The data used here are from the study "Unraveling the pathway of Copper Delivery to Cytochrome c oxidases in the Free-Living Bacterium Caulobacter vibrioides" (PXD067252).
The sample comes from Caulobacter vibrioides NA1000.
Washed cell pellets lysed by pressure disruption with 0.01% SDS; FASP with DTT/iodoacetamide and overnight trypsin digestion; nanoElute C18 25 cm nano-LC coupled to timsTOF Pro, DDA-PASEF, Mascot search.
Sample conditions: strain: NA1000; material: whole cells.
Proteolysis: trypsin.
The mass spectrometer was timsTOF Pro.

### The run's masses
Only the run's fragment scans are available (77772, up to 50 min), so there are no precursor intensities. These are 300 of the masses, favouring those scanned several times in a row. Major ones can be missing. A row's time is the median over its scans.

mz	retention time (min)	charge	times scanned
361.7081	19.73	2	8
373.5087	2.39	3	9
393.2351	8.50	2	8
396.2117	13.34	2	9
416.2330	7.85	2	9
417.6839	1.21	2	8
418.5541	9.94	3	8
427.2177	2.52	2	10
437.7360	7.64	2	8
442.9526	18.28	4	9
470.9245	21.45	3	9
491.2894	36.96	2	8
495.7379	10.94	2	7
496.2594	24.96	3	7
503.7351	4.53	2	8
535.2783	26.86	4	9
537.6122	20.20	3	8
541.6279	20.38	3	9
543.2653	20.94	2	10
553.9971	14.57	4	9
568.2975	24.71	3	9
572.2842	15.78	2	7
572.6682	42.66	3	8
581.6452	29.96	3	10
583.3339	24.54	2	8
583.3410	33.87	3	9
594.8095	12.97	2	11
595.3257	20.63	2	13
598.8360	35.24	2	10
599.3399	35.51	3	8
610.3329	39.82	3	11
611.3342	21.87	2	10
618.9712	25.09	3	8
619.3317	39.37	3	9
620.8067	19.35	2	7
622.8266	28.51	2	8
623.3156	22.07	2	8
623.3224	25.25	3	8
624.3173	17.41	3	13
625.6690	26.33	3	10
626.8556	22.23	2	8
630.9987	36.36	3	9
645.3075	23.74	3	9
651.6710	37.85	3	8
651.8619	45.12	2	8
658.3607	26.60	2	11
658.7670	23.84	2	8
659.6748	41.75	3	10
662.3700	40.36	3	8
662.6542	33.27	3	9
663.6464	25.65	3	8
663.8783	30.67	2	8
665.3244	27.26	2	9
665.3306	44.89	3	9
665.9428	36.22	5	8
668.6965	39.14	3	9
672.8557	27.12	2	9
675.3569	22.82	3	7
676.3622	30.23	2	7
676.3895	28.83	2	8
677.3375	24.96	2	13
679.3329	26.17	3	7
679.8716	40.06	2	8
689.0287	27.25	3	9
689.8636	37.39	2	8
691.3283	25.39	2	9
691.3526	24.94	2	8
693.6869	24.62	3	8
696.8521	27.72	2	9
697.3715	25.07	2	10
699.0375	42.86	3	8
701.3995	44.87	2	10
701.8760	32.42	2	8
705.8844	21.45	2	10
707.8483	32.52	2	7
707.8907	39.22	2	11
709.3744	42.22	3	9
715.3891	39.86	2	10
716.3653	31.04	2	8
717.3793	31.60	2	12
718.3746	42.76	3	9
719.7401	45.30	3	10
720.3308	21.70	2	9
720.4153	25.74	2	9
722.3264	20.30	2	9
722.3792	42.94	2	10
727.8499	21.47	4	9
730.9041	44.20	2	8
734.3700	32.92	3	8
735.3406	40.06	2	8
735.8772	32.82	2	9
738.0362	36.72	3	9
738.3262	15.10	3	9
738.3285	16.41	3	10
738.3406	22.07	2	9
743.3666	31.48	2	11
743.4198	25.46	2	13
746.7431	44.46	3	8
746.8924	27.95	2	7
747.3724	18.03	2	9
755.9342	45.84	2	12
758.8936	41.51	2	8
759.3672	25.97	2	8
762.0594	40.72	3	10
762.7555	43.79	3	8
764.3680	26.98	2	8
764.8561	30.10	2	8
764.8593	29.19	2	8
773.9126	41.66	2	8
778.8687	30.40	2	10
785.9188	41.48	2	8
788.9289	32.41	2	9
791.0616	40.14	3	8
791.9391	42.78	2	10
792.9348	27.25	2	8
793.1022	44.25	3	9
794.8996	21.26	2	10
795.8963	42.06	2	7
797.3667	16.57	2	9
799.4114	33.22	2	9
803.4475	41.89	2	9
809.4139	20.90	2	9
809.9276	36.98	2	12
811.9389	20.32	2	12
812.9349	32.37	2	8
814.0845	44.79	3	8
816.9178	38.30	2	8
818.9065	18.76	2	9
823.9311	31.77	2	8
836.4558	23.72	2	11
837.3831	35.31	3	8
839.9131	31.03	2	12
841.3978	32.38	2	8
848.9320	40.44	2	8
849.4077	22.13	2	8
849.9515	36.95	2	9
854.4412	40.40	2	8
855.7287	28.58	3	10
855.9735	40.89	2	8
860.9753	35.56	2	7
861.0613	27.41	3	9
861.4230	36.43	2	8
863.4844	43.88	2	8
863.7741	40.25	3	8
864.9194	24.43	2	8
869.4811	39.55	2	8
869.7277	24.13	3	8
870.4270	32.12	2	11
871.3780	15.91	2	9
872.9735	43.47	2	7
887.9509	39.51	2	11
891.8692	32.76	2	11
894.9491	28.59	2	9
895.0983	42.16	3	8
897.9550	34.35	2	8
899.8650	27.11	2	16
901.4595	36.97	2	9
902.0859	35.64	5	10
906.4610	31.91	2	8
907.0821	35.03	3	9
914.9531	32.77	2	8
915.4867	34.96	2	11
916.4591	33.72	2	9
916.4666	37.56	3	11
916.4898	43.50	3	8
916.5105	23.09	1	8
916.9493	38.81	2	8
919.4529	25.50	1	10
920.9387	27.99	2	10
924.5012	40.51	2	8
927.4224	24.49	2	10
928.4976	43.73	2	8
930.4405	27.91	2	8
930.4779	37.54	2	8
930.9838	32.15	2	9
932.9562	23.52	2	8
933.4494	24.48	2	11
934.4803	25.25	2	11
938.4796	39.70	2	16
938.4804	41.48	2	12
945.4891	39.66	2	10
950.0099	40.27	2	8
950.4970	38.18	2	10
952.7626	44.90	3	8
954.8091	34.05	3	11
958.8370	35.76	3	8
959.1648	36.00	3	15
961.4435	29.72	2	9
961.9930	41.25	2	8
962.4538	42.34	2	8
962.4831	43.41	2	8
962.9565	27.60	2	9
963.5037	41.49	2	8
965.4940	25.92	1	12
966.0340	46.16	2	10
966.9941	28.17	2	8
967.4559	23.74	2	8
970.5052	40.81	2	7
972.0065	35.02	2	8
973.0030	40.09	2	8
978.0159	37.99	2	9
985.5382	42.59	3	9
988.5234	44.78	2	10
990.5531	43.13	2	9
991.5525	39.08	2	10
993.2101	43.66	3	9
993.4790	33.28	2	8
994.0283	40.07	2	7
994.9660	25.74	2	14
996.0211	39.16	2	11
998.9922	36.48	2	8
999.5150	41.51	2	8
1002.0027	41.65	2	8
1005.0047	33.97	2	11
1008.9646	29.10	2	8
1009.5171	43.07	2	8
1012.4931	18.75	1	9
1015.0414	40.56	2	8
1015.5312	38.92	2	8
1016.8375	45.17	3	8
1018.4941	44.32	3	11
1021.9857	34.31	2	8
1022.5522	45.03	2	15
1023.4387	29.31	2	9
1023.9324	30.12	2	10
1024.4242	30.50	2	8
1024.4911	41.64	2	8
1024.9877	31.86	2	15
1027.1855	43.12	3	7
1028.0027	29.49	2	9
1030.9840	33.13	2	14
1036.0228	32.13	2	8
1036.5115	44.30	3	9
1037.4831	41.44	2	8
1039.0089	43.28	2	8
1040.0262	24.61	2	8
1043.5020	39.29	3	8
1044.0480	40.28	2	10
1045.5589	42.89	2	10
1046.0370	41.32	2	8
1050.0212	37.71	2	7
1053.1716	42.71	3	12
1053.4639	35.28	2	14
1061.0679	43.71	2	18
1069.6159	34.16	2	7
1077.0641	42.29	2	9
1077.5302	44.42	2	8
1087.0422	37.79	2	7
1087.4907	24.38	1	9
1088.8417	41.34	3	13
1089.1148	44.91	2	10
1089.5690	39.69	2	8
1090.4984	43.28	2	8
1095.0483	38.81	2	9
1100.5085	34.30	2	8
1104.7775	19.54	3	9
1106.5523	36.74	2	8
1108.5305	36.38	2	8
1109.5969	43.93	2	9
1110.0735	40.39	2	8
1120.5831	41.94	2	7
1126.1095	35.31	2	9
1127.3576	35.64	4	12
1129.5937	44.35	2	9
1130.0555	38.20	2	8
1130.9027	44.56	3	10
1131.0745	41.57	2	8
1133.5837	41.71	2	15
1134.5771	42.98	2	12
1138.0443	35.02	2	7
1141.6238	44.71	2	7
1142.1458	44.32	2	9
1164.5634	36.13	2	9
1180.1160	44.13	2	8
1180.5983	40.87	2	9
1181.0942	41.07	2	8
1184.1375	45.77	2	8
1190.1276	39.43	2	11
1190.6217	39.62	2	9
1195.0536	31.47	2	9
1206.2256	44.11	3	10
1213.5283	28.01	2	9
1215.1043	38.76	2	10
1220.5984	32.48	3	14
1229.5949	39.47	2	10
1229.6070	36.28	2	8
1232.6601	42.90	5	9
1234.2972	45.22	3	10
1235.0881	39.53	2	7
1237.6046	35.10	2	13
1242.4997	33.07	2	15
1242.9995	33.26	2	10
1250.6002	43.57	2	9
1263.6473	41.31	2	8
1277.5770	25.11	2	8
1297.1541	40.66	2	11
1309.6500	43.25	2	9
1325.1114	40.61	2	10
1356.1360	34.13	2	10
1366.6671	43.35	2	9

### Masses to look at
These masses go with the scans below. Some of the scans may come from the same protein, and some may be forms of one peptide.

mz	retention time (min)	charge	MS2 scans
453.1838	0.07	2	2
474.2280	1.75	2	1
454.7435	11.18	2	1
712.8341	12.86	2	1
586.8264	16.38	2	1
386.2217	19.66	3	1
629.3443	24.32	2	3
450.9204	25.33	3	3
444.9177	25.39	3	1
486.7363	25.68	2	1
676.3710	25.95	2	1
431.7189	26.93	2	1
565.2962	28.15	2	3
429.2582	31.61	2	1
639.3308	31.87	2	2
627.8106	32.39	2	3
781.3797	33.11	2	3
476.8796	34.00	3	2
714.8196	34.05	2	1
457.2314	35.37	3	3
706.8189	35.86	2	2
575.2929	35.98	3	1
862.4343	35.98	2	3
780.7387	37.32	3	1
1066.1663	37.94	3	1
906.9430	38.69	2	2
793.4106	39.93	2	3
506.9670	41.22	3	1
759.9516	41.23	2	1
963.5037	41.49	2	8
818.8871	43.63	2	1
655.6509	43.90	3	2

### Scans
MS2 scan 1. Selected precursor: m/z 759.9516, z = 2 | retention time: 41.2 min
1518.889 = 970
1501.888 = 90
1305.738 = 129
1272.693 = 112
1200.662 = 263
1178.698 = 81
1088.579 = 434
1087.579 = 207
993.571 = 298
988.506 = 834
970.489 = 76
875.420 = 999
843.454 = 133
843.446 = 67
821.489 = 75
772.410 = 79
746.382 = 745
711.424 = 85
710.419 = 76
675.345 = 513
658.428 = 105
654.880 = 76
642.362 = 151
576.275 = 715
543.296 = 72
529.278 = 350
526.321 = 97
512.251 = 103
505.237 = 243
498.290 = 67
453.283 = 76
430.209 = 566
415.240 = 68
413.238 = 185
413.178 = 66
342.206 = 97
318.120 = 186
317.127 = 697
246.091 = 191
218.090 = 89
Fragment matches:
658.43 → y(5)
821.49 → y(6) +Y
993.57 → y(8) +AT
710.42 → y(12)++
342.21 → b(3) +VLE
413.24 → b(4) +A
526.32 → b(5) +I
843.45 → b(8)-H2O
1518.89 → precursor
First choice: VLEAIATYLKLER
ID confidence: probable
Alternatives: none in contention
From: 2-oxoglutarate-dependent ethylene/succinate-forming enzyme (CCNA_00200, A0A0H3C4P2)

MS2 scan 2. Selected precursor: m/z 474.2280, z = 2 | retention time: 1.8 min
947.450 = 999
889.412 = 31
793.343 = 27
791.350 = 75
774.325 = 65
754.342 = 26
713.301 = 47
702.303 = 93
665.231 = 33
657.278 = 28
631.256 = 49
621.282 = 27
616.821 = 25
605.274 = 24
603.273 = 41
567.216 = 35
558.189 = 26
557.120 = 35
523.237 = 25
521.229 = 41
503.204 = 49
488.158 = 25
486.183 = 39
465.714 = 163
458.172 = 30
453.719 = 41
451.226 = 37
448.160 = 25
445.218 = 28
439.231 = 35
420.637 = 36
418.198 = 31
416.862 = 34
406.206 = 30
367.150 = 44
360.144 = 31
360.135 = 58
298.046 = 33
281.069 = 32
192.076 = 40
Fragment matches:
605.27 → y(5)
791.35 → y(7) +GE
503.20 → b(4)
631.26 → b(5) +Q
702.30 → b(6) +A
774.33 → y(7)-NH3
486.18 → b(4)-NH3
465.71 → precursor-NH3++
947.45 → precursor
360.14 → internal-C(+57.02)QA
First choice: RGEC(+57.02)QAAR
ID confidence: secure
Alternatives: none in contention
From: L-lactate dehydrogenase (lldD, B8H3Q5)

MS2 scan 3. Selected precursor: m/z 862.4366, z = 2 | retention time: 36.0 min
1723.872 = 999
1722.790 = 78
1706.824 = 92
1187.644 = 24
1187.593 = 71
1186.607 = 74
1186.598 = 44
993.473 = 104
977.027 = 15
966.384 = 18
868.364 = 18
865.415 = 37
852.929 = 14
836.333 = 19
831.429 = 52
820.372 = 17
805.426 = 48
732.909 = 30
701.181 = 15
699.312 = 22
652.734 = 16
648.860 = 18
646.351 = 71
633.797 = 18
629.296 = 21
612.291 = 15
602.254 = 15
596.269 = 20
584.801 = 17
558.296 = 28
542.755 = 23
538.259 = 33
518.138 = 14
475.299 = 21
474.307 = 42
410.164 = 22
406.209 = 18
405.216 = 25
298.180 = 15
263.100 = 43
Fragment matches:
474.31 → y(4)
646.35 → y(6) +GN(+0.98)
1186.61 → y(11)
263.10 → b(2) +DF
410.16 → b(3) +F
538.26 → b(4) +K
584.80 → y(11)-H2O++
648.86 → y(12)-H2O++
First choice: DFFKPTVQDGN(+0.98)SVLR
ID confidence: uncertain
Alternatives: none in contention
From: 2-oxoglutarate-dependent ethylene/succinate-forming enzyme (CCNA_00200, A0A0H3C4P2), if the peptide is right

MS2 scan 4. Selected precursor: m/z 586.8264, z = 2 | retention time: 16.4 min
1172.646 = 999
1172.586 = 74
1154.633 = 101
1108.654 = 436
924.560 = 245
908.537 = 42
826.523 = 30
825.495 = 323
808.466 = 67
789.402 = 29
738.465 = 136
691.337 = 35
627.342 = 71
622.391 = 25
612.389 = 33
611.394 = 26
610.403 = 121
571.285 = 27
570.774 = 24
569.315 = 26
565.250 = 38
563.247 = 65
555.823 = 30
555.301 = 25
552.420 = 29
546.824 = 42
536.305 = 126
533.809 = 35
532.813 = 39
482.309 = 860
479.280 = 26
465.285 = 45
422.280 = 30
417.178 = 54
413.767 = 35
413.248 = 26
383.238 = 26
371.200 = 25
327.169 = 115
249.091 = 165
Fragment matches:
482.31 → y(4)
610.40 → y(5) +K
738.47 → y(6) +Q
825.50 → y(7) +S
413.25 → y(7)++
924.56 → y(8) +V
536.31 → y(9)++ +M(+15.99)
249.09 → b(2) +TM(+15.99)
563.25 → b(5) +VSQ
691.34 → b(6) +K
465.29 → y(4)-NH3
808.47 → y(7)-NH3
417.18 → b(4)-H2O
627.34 → b(6)-CH4SO
1172.65 → precursor
First choice: TM(+15.99)VSQKPPIR
ID confidence: secure
Alternatives: none in contention
From: Phenylalanine--tRNA ligase alpha subunit (pheS, B8H307)

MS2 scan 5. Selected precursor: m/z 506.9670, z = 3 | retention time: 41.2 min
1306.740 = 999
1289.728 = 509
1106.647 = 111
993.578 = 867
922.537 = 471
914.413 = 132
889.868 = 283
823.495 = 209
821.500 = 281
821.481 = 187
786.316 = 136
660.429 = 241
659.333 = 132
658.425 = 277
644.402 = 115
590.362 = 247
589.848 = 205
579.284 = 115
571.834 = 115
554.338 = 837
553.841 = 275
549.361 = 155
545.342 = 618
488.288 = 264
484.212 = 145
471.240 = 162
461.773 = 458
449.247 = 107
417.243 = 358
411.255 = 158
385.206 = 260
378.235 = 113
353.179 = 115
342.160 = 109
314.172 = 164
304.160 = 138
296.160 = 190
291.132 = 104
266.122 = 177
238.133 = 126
The same neutral mass as scan 1, at another charge and at about the same time. Shared peaks include that scan's y(5), y(6) and y(8).
Fragment matches:
304.16 → y(2) +ER
417.24 → y(3) +L
545.34 → y(4) +K
658.43 → y(5) +L
821.48 → y(6) +Y
411.26 → y(6)++
922.54 → y(7) +T
461.77 → y(7)++
993.58 → y(8) +A
1106.65 → y(9) +I
553.84 → y(9)++
1306.74 → y(11) +EA
488.29 → y(8)-H2O++
1289.73 → y(11)-NH3
296.16 → internal-LEA-H2O
314.17 → internal-LEA
385.21 → internal-EAIA
First choice: VLEAIATYLKLER
ID confidence: secure
Alternatives: none in contention
From: 2-oxoglutarate-dependent ethylene/succinate-forming enzyme (CCNA_00200, A0A0H3C4P2)

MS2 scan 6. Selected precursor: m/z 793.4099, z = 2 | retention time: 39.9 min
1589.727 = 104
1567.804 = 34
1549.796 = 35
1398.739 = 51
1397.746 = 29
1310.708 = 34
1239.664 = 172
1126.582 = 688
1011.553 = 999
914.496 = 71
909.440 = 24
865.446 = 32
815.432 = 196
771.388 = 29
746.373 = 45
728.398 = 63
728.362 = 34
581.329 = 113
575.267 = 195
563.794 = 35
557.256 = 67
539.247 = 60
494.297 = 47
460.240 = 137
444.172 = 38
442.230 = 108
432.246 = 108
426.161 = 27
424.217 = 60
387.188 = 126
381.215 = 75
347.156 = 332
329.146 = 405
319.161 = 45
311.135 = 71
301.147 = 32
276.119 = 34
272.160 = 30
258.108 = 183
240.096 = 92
Fragment matches:
381.22 → y(3) +YAK
494.30 → y(4) +L
581.33 → y(5) +S
728.40 → y(6) +F
815.43 → y(7) +S
914.50 → y(8) +V
1011.55 → y(9) +P
1126.58 → y(10) +D
563.79 → y(10)++
1239.66 → y(11) +I
1310.71 → y(12) +A
276.12 → b(3) +STS
347.16 → b(4) +A
460.24 → b(5) +I
575.27 → b(6) +D
771.39 → b(8) +PV
258.11 → b(3)-H2O
329.15 → b(4)-H2O
442.23 → b(5)-H2O
557.26 → b(6)-H2O
319.16 → a(4)
432.25 → a(5)
272.16 → internal-SAI
387.19 → internal-SAID
First choice: STSAIDPVSFSLYAK
ID confidence: secure
Alternatives: none in contention
From: 2-oxoglutarate-dependent ethylene/succinate-forming enzyme (CCNA_00200, A0A0H3C4P2)

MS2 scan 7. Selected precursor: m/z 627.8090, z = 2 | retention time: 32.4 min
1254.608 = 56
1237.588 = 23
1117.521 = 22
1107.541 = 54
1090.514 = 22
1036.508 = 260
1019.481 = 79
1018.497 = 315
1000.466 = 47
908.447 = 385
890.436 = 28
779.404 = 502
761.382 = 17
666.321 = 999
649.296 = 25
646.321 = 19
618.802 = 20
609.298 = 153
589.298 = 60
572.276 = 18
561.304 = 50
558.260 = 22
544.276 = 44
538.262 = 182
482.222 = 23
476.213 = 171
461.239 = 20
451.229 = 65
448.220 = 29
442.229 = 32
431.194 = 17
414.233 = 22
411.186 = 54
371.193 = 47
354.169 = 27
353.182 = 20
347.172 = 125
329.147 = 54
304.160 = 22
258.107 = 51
Fragment matches:
304.16 → y(2) +ER
451.23 → y(3) +F
538.26 → y(4) +S
609.30 → y(5) +A
666.32 → y(6) +G
779.40 → y(7) +L
908.45 → y(8) +E
1036.51 → y(9) +Q
1107.54 → y(10) +A
347.17 → b(3) +FAQ
476.21 → b(4) +E
589.30 → b(5) +L
646.32 → b(6) +G
649.30 → y(6)-NH3
890.44 → y(8)-H2O
1018.50 → y(9)-H2O
1019.48 → y(9)-NH3
1090.51 → y(10)-NH3
572.28 → b(5)-NH3
448.22 → a(4)
561.30 → a(5)
618.80 → precursor-H2O++
1254.61 → precursor
258.11 → internal-QE
329.15 → internal-AQE
353.18 → internal-QEL-H2O
371.19 → internal-QEL
442.23 → internal-AQEL
First choice: FAQELGASFER
ID confidence: secure
Alternatives: none in contention
From: 2-oxoglutarate-dependent ethylene/succinate-forming enzyme (CCNA_00200, A0A0H3C4P2)

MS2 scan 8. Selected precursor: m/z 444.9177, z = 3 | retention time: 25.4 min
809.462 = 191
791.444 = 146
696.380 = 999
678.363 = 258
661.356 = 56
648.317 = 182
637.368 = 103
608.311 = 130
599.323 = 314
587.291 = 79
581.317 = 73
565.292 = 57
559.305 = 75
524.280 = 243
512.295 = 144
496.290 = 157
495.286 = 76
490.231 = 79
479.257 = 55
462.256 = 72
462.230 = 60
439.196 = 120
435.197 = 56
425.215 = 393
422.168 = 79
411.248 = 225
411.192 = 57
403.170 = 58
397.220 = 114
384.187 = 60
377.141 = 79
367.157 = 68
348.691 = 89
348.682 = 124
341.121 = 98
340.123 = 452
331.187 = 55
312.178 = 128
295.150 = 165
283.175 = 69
Fragment matches:
312.18 → y(2) +HR
411.25 → y(3) +V
512.30 → y(4) +T
599.32 → y(5) +S
696.38 → y(6) +P
348.69 → y(6)++
809.46 → y(7) +L
425.22 → b(4)
524.28 → b(5) +V
637.37 → b(6) +L
295.15 → y(2)-NH3
581.32 → y(5)-H2O
678.36 → y(6)-H2O
791.44 → y(7)-H2O
283.18 → a(3)
397.22 → a(4)
496.29 → a(5)
First choice: LT(-18.01)NNVLPSTVHR
ID confidence: probable
Alternatives: none in contention
From: 2-oxoglutarate-dependent ethylene/succinate-forming enzyme (CCNA_00200, A0A0H3C4P2)

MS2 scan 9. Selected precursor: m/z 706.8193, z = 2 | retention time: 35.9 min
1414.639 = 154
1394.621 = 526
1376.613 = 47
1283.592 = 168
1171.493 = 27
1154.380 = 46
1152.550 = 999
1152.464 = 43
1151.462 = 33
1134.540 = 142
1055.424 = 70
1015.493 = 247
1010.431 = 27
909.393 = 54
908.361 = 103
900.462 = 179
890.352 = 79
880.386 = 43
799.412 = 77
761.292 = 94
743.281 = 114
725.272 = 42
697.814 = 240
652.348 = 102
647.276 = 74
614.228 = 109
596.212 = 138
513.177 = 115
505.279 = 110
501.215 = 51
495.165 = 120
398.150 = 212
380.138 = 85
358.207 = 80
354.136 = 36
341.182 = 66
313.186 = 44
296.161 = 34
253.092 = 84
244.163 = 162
Fragment matches:
244.16 → y(2) +PK
358.21 → y(3) +N
505.28 → y(4) +F
652.35 → y(5) +F
799.41 → y(6) +F
900.46 → y(7) +T
1015.49 → y(8) +D
1152.55 → y(9) +H
1283.59 → y(10) +M
398.15 → b(3) +EMH
513.18 → b(4) +D
614.23 → b(5) +T
761.29 → b(6) +F
908.36 → b(7) +F
1055.42 → b(8) +F
341.18 → y(3)-NH3
1134.54 → y(9)-H2O
380.14 → b(3)-H2O
495.17 → b(4)-H2O
596.21 → b(5)-H2O
743.28 → b(6)-H2O
890.35 → b(7)-H2O
1151.46 → b(9)-H2O
1152.46 → b(9)-NH3
697.81 → precursor-H2O++
253.09 → internal-HD
First choice: EMHDTFFFNPK
ID confidence: secure
Alternatives: none in contention
From: Phenylalanine--tRNA ligase alpha subunit (pheS, B8H307)

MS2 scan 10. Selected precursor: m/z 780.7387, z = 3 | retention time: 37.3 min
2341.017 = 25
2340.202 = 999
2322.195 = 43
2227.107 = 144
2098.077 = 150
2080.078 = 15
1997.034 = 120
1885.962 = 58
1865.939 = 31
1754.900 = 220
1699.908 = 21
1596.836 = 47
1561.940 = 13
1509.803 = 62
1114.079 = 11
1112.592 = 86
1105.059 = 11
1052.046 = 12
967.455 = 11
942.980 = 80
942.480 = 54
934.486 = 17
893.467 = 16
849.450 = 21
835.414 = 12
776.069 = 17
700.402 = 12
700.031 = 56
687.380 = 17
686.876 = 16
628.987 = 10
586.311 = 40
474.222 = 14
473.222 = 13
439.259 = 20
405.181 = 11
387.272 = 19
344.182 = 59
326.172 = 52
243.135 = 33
Fragment matches:
387.27 → y(3) +LVR
1112.59 → y(9)
686.88 → y(11)++ +FL
1509.80 → y(12) +H
1596.84 → y(13) +S
849.45 → y(14)++ +T
1754.90 → y(15) +G
942.48 → y(16)++ +E
1997.03 → y(17) +I
2098.08 → y(18) +T
700.03 → y(18)+++
2227.11 → y(19) +E
243.14 → b(2) +IE
344.18 → b(3) +T
586.31 → b(5) +IE
1865.94 → y(16)-H2O
2080.08 → y(18)-H2O
1105.06 → y(19)-H2O++
326.17 → b(3)-H2O
439.26 → b(4)-H2O
2340.20 → precursor
473.22 → internal-ETIE
687.38 → y(11)++ isotope
942.98 → y(16)++ isotope
First choice: IETIEGTSHFLPMERPDLVR
ID confidence: secure
Alternatives: none in contention
From: Alpha/beta hydrolase superfamily protein (CCNA_00360, A0A0H3C6M5)

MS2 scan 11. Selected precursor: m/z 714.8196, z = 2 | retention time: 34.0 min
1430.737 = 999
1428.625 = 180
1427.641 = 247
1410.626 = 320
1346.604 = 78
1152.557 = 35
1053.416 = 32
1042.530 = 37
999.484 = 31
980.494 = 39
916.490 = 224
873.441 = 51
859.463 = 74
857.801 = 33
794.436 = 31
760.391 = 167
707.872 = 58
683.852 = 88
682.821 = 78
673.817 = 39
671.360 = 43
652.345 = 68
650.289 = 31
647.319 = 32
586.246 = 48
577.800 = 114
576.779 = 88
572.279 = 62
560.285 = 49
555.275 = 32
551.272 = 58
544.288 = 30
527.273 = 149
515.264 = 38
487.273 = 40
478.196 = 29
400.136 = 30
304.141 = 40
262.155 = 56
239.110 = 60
Fragment matches:
652.35 → y(5)
1152.56 → y(9)
576.78 → y(9)++
650.29 → y(10)++ +M(+15.99)
1053.42 → b(8)-H2O
682.82 → precursor-CH4SO++
1428.63 → precursor
First choice: EM(+15.99)HDTFFFNPK
ID confidence: probable
Alternatives: none in contention
From: Phenylalanine--tRNA ligase alpha subunit (pheS, B8H307)

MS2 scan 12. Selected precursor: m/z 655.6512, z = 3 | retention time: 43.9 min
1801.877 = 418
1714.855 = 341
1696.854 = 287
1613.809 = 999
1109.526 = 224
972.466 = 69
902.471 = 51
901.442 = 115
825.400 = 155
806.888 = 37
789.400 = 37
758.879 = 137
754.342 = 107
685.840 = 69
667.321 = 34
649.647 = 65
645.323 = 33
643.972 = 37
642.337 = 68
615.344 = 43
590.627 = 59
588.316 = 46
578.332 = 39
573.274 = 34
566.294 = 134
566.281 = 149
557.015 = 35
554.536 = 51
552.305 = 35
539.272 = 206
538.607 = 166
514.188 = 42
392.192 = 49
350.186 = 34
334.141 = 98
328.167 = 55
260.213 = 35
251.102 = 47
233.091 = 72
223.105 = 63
Fragment matches:
552.31 → y(4)
667.32 → y(5) +D
825.40 → y(7) +AS
972.47 → y(8) +F
1109.53 → y(9) +H
758.88 → y(12)++ +FFL
1613.81 → y(13) +P
538.61 → y(13)+++
1714.86 → y(14) +T
1801.88 → y(15) +S
901.44 → y(15)++
251.10 → b(2) +YS
1696.85 → y(14)-H2O
233.09 → b(2)-H2O
334.14 → b(3)-H2O
223.11 → a(2)
649.65 → precursor-H2O+++
642.34 → internal-PFFLH
First choice: YSTPFFLHFASDYEIK
ID confidence: secure
Alternatives: none in contention
From: 2-oxoglutarate-dependent ethylene/succinate-forming enzyme (CCNA_00200, A0A0H3C4P2)

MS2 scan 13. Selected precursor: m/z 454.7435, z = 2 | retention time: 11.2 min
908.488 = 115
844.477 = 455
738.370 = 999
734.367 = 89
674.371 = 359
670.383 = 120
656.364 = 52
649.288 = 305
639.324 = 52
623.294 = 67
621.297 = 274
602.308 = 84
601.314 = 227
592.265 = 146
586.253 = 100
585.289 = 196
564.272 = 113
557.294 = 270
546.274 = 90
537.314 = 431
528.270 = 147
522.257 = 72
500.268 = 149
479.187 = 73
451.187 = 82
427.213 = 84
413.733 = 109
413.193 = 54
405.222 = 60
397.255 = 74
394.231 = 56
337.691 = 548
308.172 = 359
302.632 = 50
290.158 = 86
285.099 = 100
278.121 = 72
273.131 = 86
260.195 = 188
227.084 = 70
Fragment matches:
260.20 → y(2) +LK
397.26 → y(3) +H
601.31 → y(5) +M(+15.99)G
738.37 → y(6) +H
308.17 → b(3) +GIH
649.29 → b(6) +M(+15.99)GH
537.31 → y(5)-CH4SO
674.37 → y(6)-CH4SO
290.16 → b(3)-H2O
585.29 → b(6)-CH4SO
First choice: GIHM(+15.99)GHLK
ID confidence: secure
Alternatives: none in contention
From: Phenylalanine--tRNA ligase alpha subunit (pheS, B8H307)

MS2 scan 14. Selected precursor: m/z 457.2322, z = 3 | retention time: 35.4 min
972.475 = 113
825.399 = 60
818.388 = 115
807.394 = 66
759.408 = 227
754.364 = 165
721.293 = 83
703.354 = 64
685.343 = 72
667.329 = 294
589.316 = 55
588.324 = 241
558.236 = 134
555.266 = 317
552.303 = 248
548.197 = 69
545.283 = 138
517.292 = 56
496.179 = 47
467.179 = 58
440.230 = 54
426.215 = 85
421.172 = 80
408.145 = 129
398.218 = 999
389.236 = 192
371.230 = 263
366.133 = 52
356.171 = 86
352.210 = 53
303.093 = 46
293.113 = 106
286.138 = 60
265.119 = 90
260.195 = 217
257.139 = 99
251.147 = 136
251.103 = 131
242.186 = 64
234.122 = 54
Compared with scan 12, this peptide measures about 595.26 Da lighter. Shared peaks include that scan's y(4), y(5), y(7) and y(8).
Fragment matches:
260.20 → y(2) +IK
389.24 → y(3) +E
552.30 → y(4) +Y
667.33 → y(5) +D
754.36 → y(6) +S
825.40 → y(7) +A
972.48 → y(8) +F
555.27 → y(9)++ +H
398.22 → b(3) +FLH
545.28 → b(4) +F
703.35 → b(6) +AS
818.39 → b(7) +D
242.19 → y(2)-H2O
371.23 → y(3)-H2O
807.39 → y(7)-H2O
685.34 → b(6)-H2O
517.29 → a(4)
265.12 → internal-YE-CO
293.11 → internal-YE
356.17 → internal-HFA
421.17 → internal-FASD
First choice: FLHFASDYEIK
ID confidence: secure
Alternatives: none in contention
From: 2-oxoglutarate-dependent ethylene/succinate-forming enzyme (CCNA_00200, A0A0H3C4P2)

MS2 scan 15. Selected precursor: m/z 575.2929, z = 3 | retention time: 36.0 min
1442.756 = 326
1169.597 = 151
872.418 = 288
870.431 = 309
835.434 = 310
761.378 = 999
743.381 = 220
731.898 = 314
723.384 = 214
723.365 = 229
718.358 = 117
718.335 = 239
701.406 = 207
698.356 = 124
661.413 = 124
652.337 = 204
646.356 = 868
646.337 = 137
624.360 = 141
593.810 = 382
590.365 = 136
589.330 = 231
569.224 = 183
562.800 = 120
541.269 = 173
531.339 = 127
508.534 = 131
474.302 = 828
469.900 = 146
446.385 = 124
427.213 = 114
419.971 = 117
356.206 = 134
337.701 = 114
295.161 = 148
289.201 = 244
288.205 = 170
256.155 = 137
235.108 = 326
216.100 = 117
Fragment matches:
288.21 → y(2) +LR
474.30 → y(4) +SV
589.33 → y(5) +N(+0.98)
646.36 → y(6) +G
761.38 → y(7) +D
593.81 → y(11)++
835.43 → b(7)
872.42 → y(8)-NH3
718.36 → b(6)-H2O
235.11 → a(2)
First choice: DFFKPTVQDGN(+0.98)SVLR
ID confidence: secure
Alternatives: none in contention
From: 2-oxoglutarate-dependent ethylene/succinate-forming enzyme (CCNA_00200, A0A0H3C4P2)

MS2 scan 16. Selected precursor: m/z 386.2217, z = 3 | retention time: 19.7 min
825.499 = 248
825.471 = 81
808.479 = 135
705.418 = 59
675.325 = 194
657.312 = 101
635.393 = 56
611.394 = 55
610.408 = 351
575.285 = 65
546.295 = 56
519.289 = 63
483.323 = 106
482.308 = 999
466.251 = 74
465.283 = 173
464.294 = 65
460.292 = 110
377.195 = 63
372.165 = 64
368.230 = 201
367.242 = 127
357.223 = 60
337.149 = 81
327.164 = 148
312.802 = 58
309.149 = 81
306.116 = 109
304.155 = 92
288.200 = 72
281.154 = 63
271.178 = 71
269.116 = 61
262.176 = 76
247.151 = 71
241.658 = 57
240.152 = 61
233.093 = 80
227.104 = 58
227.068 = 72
Relative to scan 4, this peptide measures about 15.99 Da lighter. The peaks in common include that scan's y(4), y(5) and y(7). Moved by the same mass: scan 4's b(2) to 233.09.
Fragment matches:
288.20 → y(2) +IR
482.31 → y(4) +PP
241.66 → y(4)++
610.41 → y(5) +K
825.50 → y(7) +SQ
233.09 → b(2) +TM
271.18 → y(2)-NH3
367.24 → y(3)-H2O
368.23 → y(3)-NH3
465.28 → y(4)-NH3
808.48 → y(7)-NH3
First choice: TMVSQKPPIR
ID confidence: secure
Alternatives: none in contention
From: Phenylalanine--tRNA ligase alpha subunit (pheS, B8H307)

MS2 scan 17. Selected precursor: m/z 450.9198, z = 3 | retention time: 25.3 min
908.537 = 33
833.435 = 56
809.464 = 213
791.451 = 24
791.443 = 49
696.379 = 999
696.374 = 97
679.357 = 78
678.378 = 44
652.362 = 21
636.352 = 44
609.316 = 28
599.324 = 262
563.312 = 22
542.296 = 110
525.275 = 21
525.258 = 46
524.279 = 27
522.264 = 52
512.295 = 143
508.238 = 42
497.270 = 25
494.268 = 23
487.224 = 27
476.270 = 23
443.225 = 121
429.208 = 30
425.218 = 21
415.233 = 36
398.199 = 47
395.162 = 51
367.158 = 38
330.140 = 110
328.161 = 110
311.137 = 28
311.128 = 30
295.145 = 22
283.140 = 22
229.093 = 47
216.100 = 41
Relative to scan 8, the neutral mass is about 18.01 Da heavier. Recurring here: scan 8's y(4), y(5), y(6) and y(7). Moved by the same mass: that scan's b(4) to 443.23, b(5) to 542.30.
Fragment matches:
512.30 → y(4)
599.32 → y(5) +S
696.38 → y(6) +P
809.46 → y(7) +L
908.54 → y(8) +V
443.23 → b(4)
542.30 → b(5) +V
679.36 → y(6)-NH3
791.45 → y(7)-H2O
425.22 → b(4)-H2O
524.28 → b(5)-H2O
415.23 → a(4)
216.10 → internal-TN
229.09 → internal-NN
328.16 → internal-NNV
330.14 → internal-TNN
429.21 → internal-TNNV
First choice: LTNNVLPSTVHR
ID confidence: probable
Alternatives: none in contention
From: 2-oxoglutarate-dependent ethylene/succinate-forming enzyme (CCNA_00200, A0A0H3C4P2)

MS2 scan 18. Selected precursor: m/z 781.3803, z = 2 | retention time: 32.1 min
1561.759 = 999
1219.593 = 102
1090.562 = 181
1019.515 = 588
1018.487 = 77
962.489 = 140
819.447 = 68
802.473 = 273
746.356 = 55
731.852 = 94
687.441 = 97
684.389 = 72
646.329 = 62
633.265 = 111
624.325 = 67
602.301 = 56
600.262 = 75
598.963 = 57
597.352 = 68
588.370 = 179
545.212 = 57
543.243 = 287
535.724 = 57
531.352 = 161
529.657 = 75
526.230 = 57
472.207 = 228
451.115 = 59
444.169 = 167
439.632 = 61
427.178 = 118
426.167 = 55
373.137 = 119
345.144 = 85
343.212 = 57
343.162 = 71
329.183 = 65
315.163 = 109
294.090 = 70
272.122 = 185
Fragment matches: -
First choice: unidentified

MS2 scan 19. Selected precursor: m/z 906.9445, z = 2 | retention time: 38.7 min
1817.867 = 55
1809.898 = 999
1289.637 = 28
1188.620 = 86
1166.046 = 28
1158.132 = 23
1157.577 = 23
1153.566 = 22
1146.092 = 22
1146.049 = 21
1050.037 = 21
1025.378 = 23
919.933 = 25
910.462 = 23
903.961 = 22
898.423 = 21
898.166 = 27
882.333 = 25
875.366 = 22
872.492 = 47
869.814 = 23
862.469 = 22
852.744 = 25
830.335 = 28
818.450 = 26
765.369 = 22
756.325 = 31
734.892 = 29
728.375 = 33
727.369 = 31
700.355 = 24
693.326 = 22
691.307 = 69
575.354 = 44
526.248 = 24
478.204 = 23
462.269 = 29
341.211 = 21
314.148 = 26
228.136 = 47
Fragment matches:
462.27 → y(4)
575.35 → y(5) +I
872.49 → y(8) +PAE
478.20 → b(5)-CH4SO
898.42 → precursor-NH3++
First choice: AHM(+15.99)ADNVWPAEIPAFK
ID confidence: uncertain
Alternatives: none in contention
From: 2-oxoglutarate-dependent ethylene/succinate-forming enzyme (CCNA_00200, A0A0H3C4P2), if the peptide is right

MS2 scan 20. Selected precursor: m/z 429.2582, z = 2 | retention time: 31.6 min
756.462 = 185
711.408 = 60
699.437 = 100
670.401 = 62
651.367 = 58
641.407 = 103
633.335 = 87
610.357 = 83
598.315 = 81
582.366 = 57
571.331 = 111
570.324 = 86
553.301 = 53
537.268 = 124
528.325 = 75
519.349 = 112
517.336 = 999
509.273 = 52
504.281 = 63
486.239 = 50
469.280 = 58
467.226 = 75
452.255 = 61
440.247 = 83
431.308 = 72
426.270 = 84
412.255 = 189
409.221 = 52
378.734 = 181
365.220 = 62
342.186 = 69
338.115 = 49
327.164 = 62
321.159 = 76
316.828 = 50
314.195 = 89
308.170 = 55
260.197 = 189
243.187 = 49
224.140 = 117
Fragment matches:
260.20 → y(2) +LK
517.34 → y(5) +SGL
699.44 → y(7) +S(-18.01)I
756.46 → y(8) +G
378.73 → y(8)++
598.32 → b(7)
711.41 → b(8) +L
467.23 → b(6)-H2O
570.32 → a(7)
327.16 → internal-GS(-18.01)IS
First choice: TGS(-18.01)ISGLLK
ID confidence: probable
Alternatives: none in contention
From: Phenylalanine--tRNA ligase alpha subunit (pheS, B8H307)

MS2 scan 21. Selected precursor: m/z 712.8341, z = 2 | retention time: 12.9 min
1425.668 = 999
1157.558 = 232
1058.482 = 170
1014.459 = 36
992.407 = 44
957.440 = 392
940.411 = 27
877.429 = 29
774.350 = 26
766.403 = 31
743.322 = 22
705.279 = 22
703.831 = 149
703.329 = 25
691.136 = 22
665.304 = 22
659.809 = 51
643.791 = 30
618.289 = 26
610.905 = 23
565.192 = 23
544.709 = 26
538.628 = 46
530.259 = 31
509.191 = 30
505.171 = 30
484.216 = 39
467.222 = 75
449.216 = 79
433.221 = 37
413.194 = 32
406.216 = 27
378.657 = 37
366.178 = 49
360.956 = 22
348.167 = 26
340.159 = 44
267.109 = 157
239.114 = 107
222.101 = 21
Fragment matches: -
First choice: none found
A peptide near this m/z would explain some peaks: HEVTPNQADEQR (2+), giving b(2) 267.11, b(3) 366.18, b(4) 467.22, y(8) 957.44, y(9) 1058.48, y(10) 1157.56

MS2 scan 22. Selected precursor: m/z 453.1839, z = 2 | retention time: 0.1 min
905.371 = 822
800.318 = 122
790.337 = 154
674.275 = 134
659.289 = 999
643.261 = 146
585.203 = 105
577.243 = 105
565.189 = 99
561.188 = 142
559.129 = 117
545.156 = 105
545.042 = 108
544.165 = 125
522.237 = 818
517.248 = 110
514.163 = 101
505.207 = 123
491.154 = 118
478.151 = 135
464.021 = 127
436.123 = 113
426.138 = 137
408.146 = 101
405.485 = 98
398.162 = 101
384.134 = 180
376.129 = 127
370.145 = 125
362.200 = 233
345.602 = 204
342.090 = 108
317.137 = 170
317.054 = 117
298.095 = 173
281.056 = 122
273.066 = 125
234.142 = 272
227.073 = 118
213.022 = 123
Fragment matches:
234.14 → y(2) +SK
362.20 → y(3) +Q
522.24 → y(4) +C(+57.02)
659.29 → y(5) +H
790.34 → y(6) +M
384.13 → b(3) +DMH
544.17 → b(4) +C(+57.02)
505.21 → y(4)-NH3
376.13 → internal-C(+57.02)QS
First choice: DMHC(+57.02)QSK
ID confidence: secure
Alternatives: none in contention
From: tRNA pseudouridine synthase A (truA, B8GYF0)

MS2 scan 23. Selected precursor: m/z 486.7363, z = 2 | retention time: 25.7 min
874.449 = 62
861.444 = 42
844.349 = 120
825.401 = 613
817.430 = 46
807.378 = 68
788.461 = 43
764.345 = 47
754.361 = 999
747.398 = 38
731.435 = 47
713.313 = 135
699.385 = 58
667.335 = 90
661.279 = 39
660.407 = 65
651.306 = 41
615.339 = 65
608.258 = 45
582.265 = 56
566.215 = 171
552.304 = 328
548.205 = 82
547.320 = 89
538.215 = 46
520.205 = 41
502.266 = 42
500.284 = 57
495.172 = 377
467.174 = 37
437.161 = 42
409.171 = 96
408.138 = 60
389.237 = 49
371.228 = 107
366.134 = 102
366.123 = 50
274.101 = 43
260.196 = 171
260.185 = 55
Relative to scan 14, the neutral mass is about 397.22 Da lighter. Recurring here: that scan's y(2), y(3), y(4), y(5), y(6) and y(7).
Fragment matches:
260.20 → y(2) +IK
389.24 → y(3) +E
552.30 → y(4) +Y
667.34 → y(5) +D
754.36 → y(6) +S
825.40 → y(7) +A
371.23 → y(3)-H2O
807.38 → y(7)-H2O
566.22 → b(5)-H2O
274.10 → internal-ASD
408.14 → internal-DYE
495.17 → internal-SDYE
First choice: FASDYEIK
ID confidence: secure
Alternatives: none in contention
From: 2-oxoglutarate-dependent ethylene/succinate-forming enzyme (CCNA_00200, A0A0H3C4P2)

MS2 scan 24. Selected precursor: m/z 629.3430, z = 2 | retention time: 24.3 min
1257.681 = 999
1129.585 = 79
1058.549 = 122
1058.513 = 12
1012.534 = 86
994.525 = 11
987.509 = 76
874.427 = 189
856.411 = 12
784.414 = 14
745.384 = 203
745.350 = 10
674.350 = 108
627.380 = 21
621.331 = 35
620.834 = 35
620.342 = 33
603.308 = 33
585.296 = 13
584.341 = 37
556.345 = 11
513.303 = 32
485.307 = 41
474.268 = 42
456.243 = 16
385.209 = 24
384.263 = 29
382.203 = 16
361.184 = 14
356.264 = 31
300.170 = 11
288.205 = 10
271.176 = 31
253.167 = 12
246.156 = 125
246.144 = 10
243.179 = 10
Fragment matches:
246.16 → y(2) +AR
361.18 → y(3) +D
474.27 → y(4) +L
603.31 → y(5) +E
674.35 → y(6) +A
745.38 → y(7) +A
874.43 → y(8) +E
987.51 → y(9) +L
1058.55 → y(10) +A
1129.59 → y(11) +A
271.18 → b(3) +KAA
384.26 → b(4) +L
513.30 → b(5) +E
584.34 → b(6) +A
784.41 → b(8) +AE
1012.53 → b(10) +LD
585.30 → y(5)-H2O
856.41 → y(8)-H2O
253.17 → b(3)-H2O
994.53 → b(10)-H2O
243.18 → a(3)
356.26 → a(4)
485.31 → a(5)
556.35 → a(6)
620.34 → precursor-H2O++
620.83 → precursor-NH3++
1257.68 → precursor
385.21 → internal-AALE
621.33 → precursor-NH3++ isotope
First choice: KAALEAAELDAR
ID confidence: secure
Alternatives: none in contention
From: Phenylalanine--tRNA ligase alpha subunit (pheS, B8H307)

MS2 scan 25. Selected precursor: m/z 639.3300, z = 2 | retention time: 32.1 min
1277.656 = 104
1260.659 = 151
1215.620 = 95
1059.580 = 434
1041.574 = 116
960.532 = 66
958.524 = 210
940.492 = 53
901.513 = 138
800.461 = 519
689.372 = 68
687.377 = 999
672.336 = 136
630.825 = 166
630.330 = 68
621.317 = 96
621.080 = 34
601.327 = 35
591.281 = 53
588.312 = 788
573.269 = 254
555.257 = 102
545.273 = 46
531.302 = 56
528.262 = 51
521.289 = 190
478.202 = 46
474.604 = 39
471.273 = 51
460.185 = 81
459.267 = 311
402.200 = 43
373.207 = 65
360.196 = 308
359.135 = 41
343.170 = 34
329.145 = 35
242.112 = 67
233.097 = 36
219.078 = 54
Fragment matches:
360.20 → y(4)
459.27 → y(5) +V
588.31 → y(6) +E
687.38 → y(7) +V
800.46 → y(8) +L
901.51 → y(9) +T
958.52 → y(10) +G
1059.58 → y(11) +T
219.08 → b(2) +SM
478.20 → b(5) +TGT
591.28 → b(6) +L
343.17 → y(4)-NH3
1041.57 → y(11)-H2O
521.29 → y(11)-H2O++
359.14 → b(4)-H2O
460.19 → b(5)-H2O
573.27 → b(6)-H2O
672.34 → b(7)-H2O
630.33 → precursor-H2O++
630.83 → precursor-NH3++
1277.66 → precursor
233.10 → internal-MT
373.21 → internal-TGTL
First choice: SMTGTLVEVGAGR
ID confidence: secure
Alternatives: none in contention
From: tRNA pseudouridine synthase A (truA, B8GYF0)

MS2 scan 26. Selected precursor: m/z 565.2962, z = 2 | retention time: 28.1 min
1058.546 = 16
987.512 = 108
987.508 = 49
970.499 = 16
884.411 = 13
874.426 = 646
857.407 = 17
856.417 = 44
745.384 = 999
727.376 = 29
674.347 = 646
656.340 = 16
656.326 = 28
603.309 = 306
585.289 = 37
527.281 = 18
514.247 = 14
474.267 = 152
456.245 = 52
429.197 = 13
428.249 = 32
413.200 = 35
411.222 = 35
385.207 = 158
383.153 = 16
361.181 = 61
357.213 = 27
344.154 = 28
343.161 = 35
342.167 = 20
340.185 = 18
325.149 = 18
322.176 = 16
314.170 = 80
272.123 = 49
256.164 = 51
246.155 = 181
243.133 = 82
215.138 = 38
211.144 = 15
Against scan 24, this peptide measures about 128.09 Da lighter. The peaks in common include scan 24's y(3), y(4), y(5), y(6), y(7), y(8), y(9) and y(10). Moved by the same mass: scan 24's b(4) to 256.16 (b(3) here), b(5) to 385.21 (b(4) here), b(6) to 456.25 (b(5) here), b(8) to 656.33 (b(7) here).
Fragment matches:
246.16 → y(2) +AR
361.18 → y(3) +D
474.27 → y(4) +L
603.31 → y(5) +E
674.35 → y(6) +A
745.38 → y(7) +A
874.43 → y(8) +E
987.51 → y(9) +L
1058.55 → y(10) +A
256.16 → b(3) +AAL
385.21 → b(4) +E
456.25 → b(5) +A
527.28 → b(6) +A
656.33 → b(7) +E
344.15 → y(3)-NH3
656.34 → y(6)-H2O
727.38 → y(7)-H2O
856.42 → y(8)-H2O
857.41 → y(8)-NH3
357.21 → a(4)
428.25 → a(5)
215.14 → internal-LE-CO
243.13 → internal-LE
272.12 → internal-EAA
314.17 → internal-ALE
429.20 → internal-AELD
First choice: AALEAAELDAR
ID confidence: secure
Alternatives: none in contention
From: Phenylalanine--tRNA ligase alpha subunit (pheS, B8H307)

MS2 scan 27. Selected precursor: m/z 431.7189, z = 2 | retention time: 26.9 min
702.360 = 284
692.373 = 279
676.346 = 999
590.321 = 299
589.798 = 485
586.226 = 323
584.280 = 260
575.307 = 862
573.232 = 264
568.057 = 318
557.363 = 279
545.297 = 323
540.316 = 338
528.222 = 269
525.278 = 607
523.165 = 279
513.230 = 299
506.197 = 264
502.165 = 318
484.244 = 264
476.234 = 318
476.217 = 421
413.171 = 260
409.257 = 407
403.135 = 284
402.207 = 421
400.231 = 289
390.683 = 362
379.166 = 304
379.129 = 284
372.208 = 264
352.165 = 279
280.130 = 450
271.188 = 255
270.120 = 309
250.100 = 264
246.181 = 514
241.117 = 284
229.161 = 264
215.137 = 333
Fragment matches:
246.18 → y(2) +VK
476.23 → y(4) +DD
575.31 → y(5) +V
676.35 → y(6) +T
270.12 → b(2)-H2O
First choice: WTVDDVK
ID confidence: probable
Alternatives: none in contention
From: tRNA pseudouridine synthase A (truA, B8GYF0)

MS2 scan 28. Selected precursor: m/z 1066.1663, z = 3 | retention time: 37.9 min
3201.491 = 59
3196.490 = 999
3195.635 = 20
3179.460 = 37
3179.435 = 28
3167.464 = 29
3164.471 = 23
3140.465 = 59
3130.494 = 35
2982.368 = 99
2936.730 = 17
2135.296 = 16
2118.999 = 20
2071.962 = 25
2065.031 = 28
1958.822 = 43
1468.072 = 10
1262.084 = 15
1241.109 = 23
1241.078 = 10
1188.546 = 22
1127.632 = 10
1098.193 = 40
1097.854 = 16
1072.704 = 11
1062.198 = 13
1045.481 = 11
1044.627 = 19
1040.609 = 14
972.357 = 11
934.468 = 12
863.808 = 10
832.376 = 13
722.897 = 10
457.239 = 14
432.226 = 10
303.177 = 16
Fragment matches:
303.18 → y(2) +QR
2065.03 → y(17)
1241.08 → y(21)++
2982.37 → y(25)
457.24 → b(4)
832.38 → b(14)++
1045.48 → b(18)++
2071.96 → b(18)-H2O
3196.49 → precursor
First choice: TLQNC(+57.02)VTAEN(+0.98)PDRYPESITADEFLQQR
ID confidence: outside chance
Alternatives: TLQNC(+57.02)VTAENPDRYPESITADEFLQ(+0.98)QR (outside chance)
The fragments leave the site open.
From: 2-oxoglutarate-dependent ethylene/succinate-forming enzyme (CCNA_00200, A0A0H3C4P2), if the peptide is right

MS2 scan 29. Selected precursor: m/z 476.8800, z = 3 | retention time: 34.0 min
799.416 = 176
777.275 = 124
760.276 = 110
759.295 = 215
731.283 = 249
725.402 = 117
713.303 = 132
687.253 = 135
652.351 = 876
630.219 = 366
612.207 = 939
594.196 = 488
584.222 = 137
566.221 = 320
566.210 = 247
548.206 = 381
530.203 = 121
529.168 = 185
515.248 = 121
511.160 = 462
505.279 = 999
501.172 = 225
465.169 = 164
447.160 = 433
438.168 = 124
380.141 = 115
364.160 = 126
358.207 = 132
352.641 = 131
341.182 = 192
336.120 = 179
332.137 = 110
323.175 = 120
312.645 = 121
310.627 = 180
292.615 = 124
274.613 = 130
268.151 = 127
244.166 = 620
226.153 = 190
Against scan 9, the neutral mass is about 15.99 Da heavier. Recurring here: that scan's y(2), y(3), y(4), y(5) and y(6). Moved by the same mass: that scan's b(4) to 529.17, b(5) to 630.22, b(6) to 777.28.
Fragment matches:
244.17 → y(2) +PK
358.21 → y(3) +N
505.28 → y(4) +F
652.35 → y(5) +F
799.42 → y(6) +F
529.17 → b(4)
630.22 → b(5) +T
777.28 → b(6) +F
226.15 → y(2)-H2O
341.18 → y(3)-NH3
511.16 → b(4)-H2O
566.22 → b(5)-CH4SO
612.21 → b(5)-H2O
380.14 → b(6)-H2O++
584.22 → b(9)-H2O++
501.17 → a(4)
First choice: EM(+15.99)HDTFFFNPK
ID confidence: secure
Alternatives: none in contention
From: Phenylalanine--tRNA ligase alpha subunit (pheS, B8H307)

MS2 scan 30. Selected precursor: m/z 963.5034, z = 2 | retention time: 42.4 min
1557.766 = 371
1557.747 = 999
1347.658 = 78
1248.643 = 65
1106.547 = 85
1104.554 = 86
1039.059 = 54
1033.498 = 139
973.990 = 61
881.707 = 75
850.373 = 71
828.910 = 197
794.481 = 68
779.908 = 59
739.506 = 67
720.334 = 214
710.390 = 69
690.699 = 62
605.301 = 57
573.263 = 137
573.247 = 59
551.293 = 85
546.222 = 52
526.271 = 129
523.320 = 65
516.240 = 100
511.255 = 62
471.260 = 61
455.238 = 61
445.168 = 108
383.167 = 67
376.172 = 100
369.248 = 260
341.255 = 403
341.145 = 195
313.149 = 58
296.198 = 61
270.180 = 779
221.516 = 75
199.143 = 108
Fragment matches:
516.24 → y(4)
573.26 → y(5) +G
720.33 → y(6) +F
1033.50 → y(9) +ALE
1557.75 → y(15)
828.91 → y(16)++ +V
199.14 → b(2) +VV
270.18 → b(3) +A
369.25 → b(4) +V
523.32 → b(6) +PG
341.26 → a(4)
341.15 → internal-PGGE
First choice: VVAVPGGEIAALEFGPEDR
ID confidence: probable
Alternatives: none in contention
From: Alpha/beta hydrolase superfamily protein (CCNA_00360, A0A0H3C6M5)

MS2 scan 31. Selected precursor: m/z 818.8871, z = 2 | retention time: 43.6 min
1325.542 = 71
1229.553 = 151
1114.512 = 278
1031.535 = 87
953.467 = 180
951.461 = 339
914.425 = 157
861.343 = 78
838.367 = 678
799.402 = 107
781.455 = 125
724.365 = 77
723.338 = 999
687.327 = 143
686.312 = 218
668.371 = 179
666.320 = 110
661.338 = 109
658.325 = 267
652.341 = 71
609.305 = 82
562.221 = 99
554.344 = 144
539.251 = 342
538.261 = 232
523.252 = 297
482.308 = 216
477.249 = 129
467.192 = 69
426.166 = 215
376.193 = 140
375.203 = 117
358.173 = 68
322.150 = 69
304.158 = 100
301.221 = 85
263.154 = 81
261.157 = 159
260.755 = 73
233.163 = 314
Fragment matches:
304.16 → y(2) +ER
375.20 → y(3) +A
538.26 → y(4) +Y
609.31 → y(5) +A
666.32 → y(6) +G
723.34 → y(7) +G
838.37 → y(8) +D
951.46 → y(9) +I
1114.51 → y(10) +Y
1229.55 → y(11) +D
261.16 → b(2) +FL
523.25 → b(4) +FD
686.31 → b(5) +Y
799.40 → b(6) +I
914.43 → b(7) +D
358.17 → y(3)-NH3
233.16 → a(2)
658.33 → a(5)
426.17 → internal-FDY
539.25 → internal-LFDY
First choice: FLFDYIDGGAYAER
ID confidence: secure
Alternatives: none in contention
From: L-lactate dehydrogenase (lldD, B8H3Q5)

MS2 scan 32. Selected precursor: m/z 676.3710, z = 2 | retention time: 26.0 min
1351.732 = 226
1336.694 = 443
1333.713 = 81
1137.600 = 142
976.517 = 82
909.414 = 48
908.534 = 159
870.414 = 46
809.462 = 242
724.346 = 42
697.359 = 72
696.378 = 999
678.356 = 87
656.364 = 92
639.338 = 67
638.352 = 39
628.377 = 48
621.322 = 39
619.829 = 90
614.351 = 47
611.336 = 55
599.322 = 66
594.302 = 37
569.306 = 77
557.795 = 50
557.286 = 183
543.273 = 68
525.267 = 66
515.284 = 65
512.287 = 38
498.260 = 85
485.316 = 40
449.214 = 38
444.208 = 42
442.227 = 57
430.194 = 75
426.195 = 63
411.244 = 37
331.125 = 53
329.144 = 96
Compared with scan 17, the neutral mass is about 0.99 Da heavier. Shared peaks include that scan's y(4), y(5), y(6), y(7) and y(8). Shifted by that mass: that scan's b(4) to 444.21, b(5) to 543.27.
Fragment matches:
411.24 → y(3) +VHR
512.29 → y(4) +T
599.32 → y(5) +S
696.38 → y(6) +P
809.46 → y(7) +L
908.53 → y(8) +V
1137.60 → y(10) +NN(+0.98)
569.31 → y(10)++
619.83 → y(11)++ +T
444.21 → b(4)
543.27 → b(5) +V
656.36 → b(6) +L
678.36 → y(6)-H2O
426.20 → b(4)-H2O
525.27 → b(5)-H2O
638.35 → b(6)-H2O
639.34 → b(6)-NH3
515.28 → a(5)
1351.73 → precursor
329.14 → internal-NN(+0.98)V
331.13 → internal-TNN(+0.98)
430.19 → internal-TNN(+0.98)V
442.23 → internal-NN(+0.98)VL
First choice: LTNN(+0.98)VLPSTVHR
ID confidence: favoured
Alternatives: LTN(+0.98)NVLPSTVHR (outside chance)
The fragments leave the site open.
From: 2-oxoglutarate-dependent ethylene/succinate-forming enzyme (CCNA_00200, A0A0H3C4P2)

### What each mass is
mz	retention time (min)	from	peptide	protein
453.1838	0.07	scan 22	DMHC(+57.02)QSK	truA
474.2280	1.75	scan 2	RGEC(+57.02)QAAR	lldD
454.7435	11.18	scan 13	GIHM(+15.99)GHLK	pheS
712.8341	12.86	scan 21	not assigned	-
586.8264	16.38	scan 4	TM(+15.99)VSQKPPIR	pheS
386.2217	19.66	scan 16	TMVSQKPPIR	pheS
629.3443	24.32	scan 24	KAALEAAELDAR	pheS
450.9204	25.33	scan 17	LTNNVLPSTVHR	2-oxoglutarate-dependent ethylene/succinate-forming enzyme (A0A0H3C4P2)
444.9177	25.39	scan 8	LT(-18.01)NNVLPSTVHR	2-oxoglutarate-dependent ethylene/succinate-forming enzyme (A0A0H3C4P2)
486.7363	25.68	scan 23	FASDYEIK	2-oxoglutarate-dependent ethylene/succinate-forming enzyme (A0A0H3C4P2)
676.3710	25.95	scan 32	LTNN(+0.98)VLPSTVHR (site uncertain)	2-oxoglutarate-dependent ethylene/succinate-forming enzyme (A0A0H3C4P2)
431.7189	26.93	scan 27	WTVDDVK	truA
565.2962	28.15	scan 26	AALEAAELDAR	pheS
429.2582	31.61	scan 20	TGS(-18.01)ISGLLK	pheS
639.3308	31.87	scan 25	SMTGTLVEVGAGR	truA
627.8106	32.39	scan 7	FAQELGASFER	2-oxoglutarate-dependent ethylene/succinate-forming enzyme (A0A0H3C4P2)
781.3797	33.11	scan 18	not assigned	-
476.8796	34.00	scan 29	EM(+15.99)HDTFFFNPK	pheS
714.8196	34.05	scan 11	EM(+15.99)HDTFFFNPK	pheS
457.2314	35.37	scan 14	FLHFASDYEIK	2-oxoglutarate-dependent ethylene/succinate-forming enzyme (A0A0H3C4P2)
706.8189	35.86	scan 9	EMHDTFFFNPK	pheS
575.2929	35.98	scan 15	DFFKPTVQDGN(+0.98)SVLR	2-oxoglutarate-dependent ethylene/succinate-forming enzyme (A0A0H3C4P2)
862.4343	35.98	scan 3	DFFKPTVQDGN(+0.98)SVLR (uncertain)	2-oxoglutarate-dependent ethylene/succinate-forming enzyme (A0A0H3C4P2), if the peptide is right
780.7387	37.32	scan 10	IETIEGTSHFLPMERPDLVR	Alpha/beta hydrolase superfamily protein (A0A0H3C6M5)
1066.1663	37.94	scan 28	TLQNC(+57.02)VTAEN(+0.98)PDRYPESITADEFLQQR (only a guess)	2-oxoglutarate-dependent ethylene/succinate-forming enzyme (A0A0H3C4P2), if the peptide is right
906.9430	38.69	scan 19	AHM(+15.99)ADNVWPAEIPAFK (uncertain)	2-oxoglutarate-dependent ethylene/succinate-forming enzyme (A0A0H3C4P2), if the peptide is right
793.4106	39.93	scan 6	STSAIDPVSFSLYAK	2-oxoglutarate-dependent ethylene/succinate-forming enzyme (A0A0H3C4P2)
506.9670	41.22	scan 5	VLEAIATYLKLER	2-oxoglutarate-dependent ethylene/succinate-forming enzyme (A0A0H3C4P2)
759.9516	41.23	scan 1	VLEAIATYLKLER	2-oxoglutarate-dependent ethylene/succinate-forming enzyme (A0A0H3C4P2)
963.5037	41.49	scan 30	VVAVPGGEIAALEFGPEDR	Alpha/beta hydrolase superfamily protein (A0A0H3C6M5)
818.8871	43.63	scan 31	FLFDYIDGGAYAER	lldD
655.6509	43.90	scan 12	YSTPFFLHFASDYEIK	2-oxoglutarate-dependent ethylene/succinate-forming enzyme (A0A0H3C4P2)

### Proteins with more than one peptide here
- Scans 1, 5, 6, 7, 8, 12, 14, 15, 17, 23 and 32: 8 peptides of 2-oxoglutarate-dependent ethylene/succinate-forming enzyme (CCNA_00200, A0A0H3C4P2). These scans cover residues 2-16, 21-31, 144-171, 237-248 and 262-277 of its 311 residues. Scans 3, 19 and 28 may belong here too.
- Scans 2 and 31: 2 peptides of L-lactate dehydrogenase (lldD, B8H3Q5). These scans cover residues 20-33 and 87-94 of its 383 residues.
- Scans 4, 9, 11, 13, 16, 20, 24, 26 and 29: 6 peptides of Phenylalanine--tRNA ligase alpha subunit (pheS, B8H307). These scans cover residues 35-43, 75-86, 153-163, 182-191 and 222-229 of its 357 residues.
- Scans 10 and 30: 2 peptides of Alpha/beta hydrolase superfamily protein (CCNA_00360, A0A0H3C6M5). These scans cover residues 13-31 and 268-287 of its 296 residues.
- Scans 22, 25 and 27: 3 peptides of tRNA pseudouridine synthase A (truA, B8GYF0). These scans cover residues 159-165 and 199-218 of its 247 residues.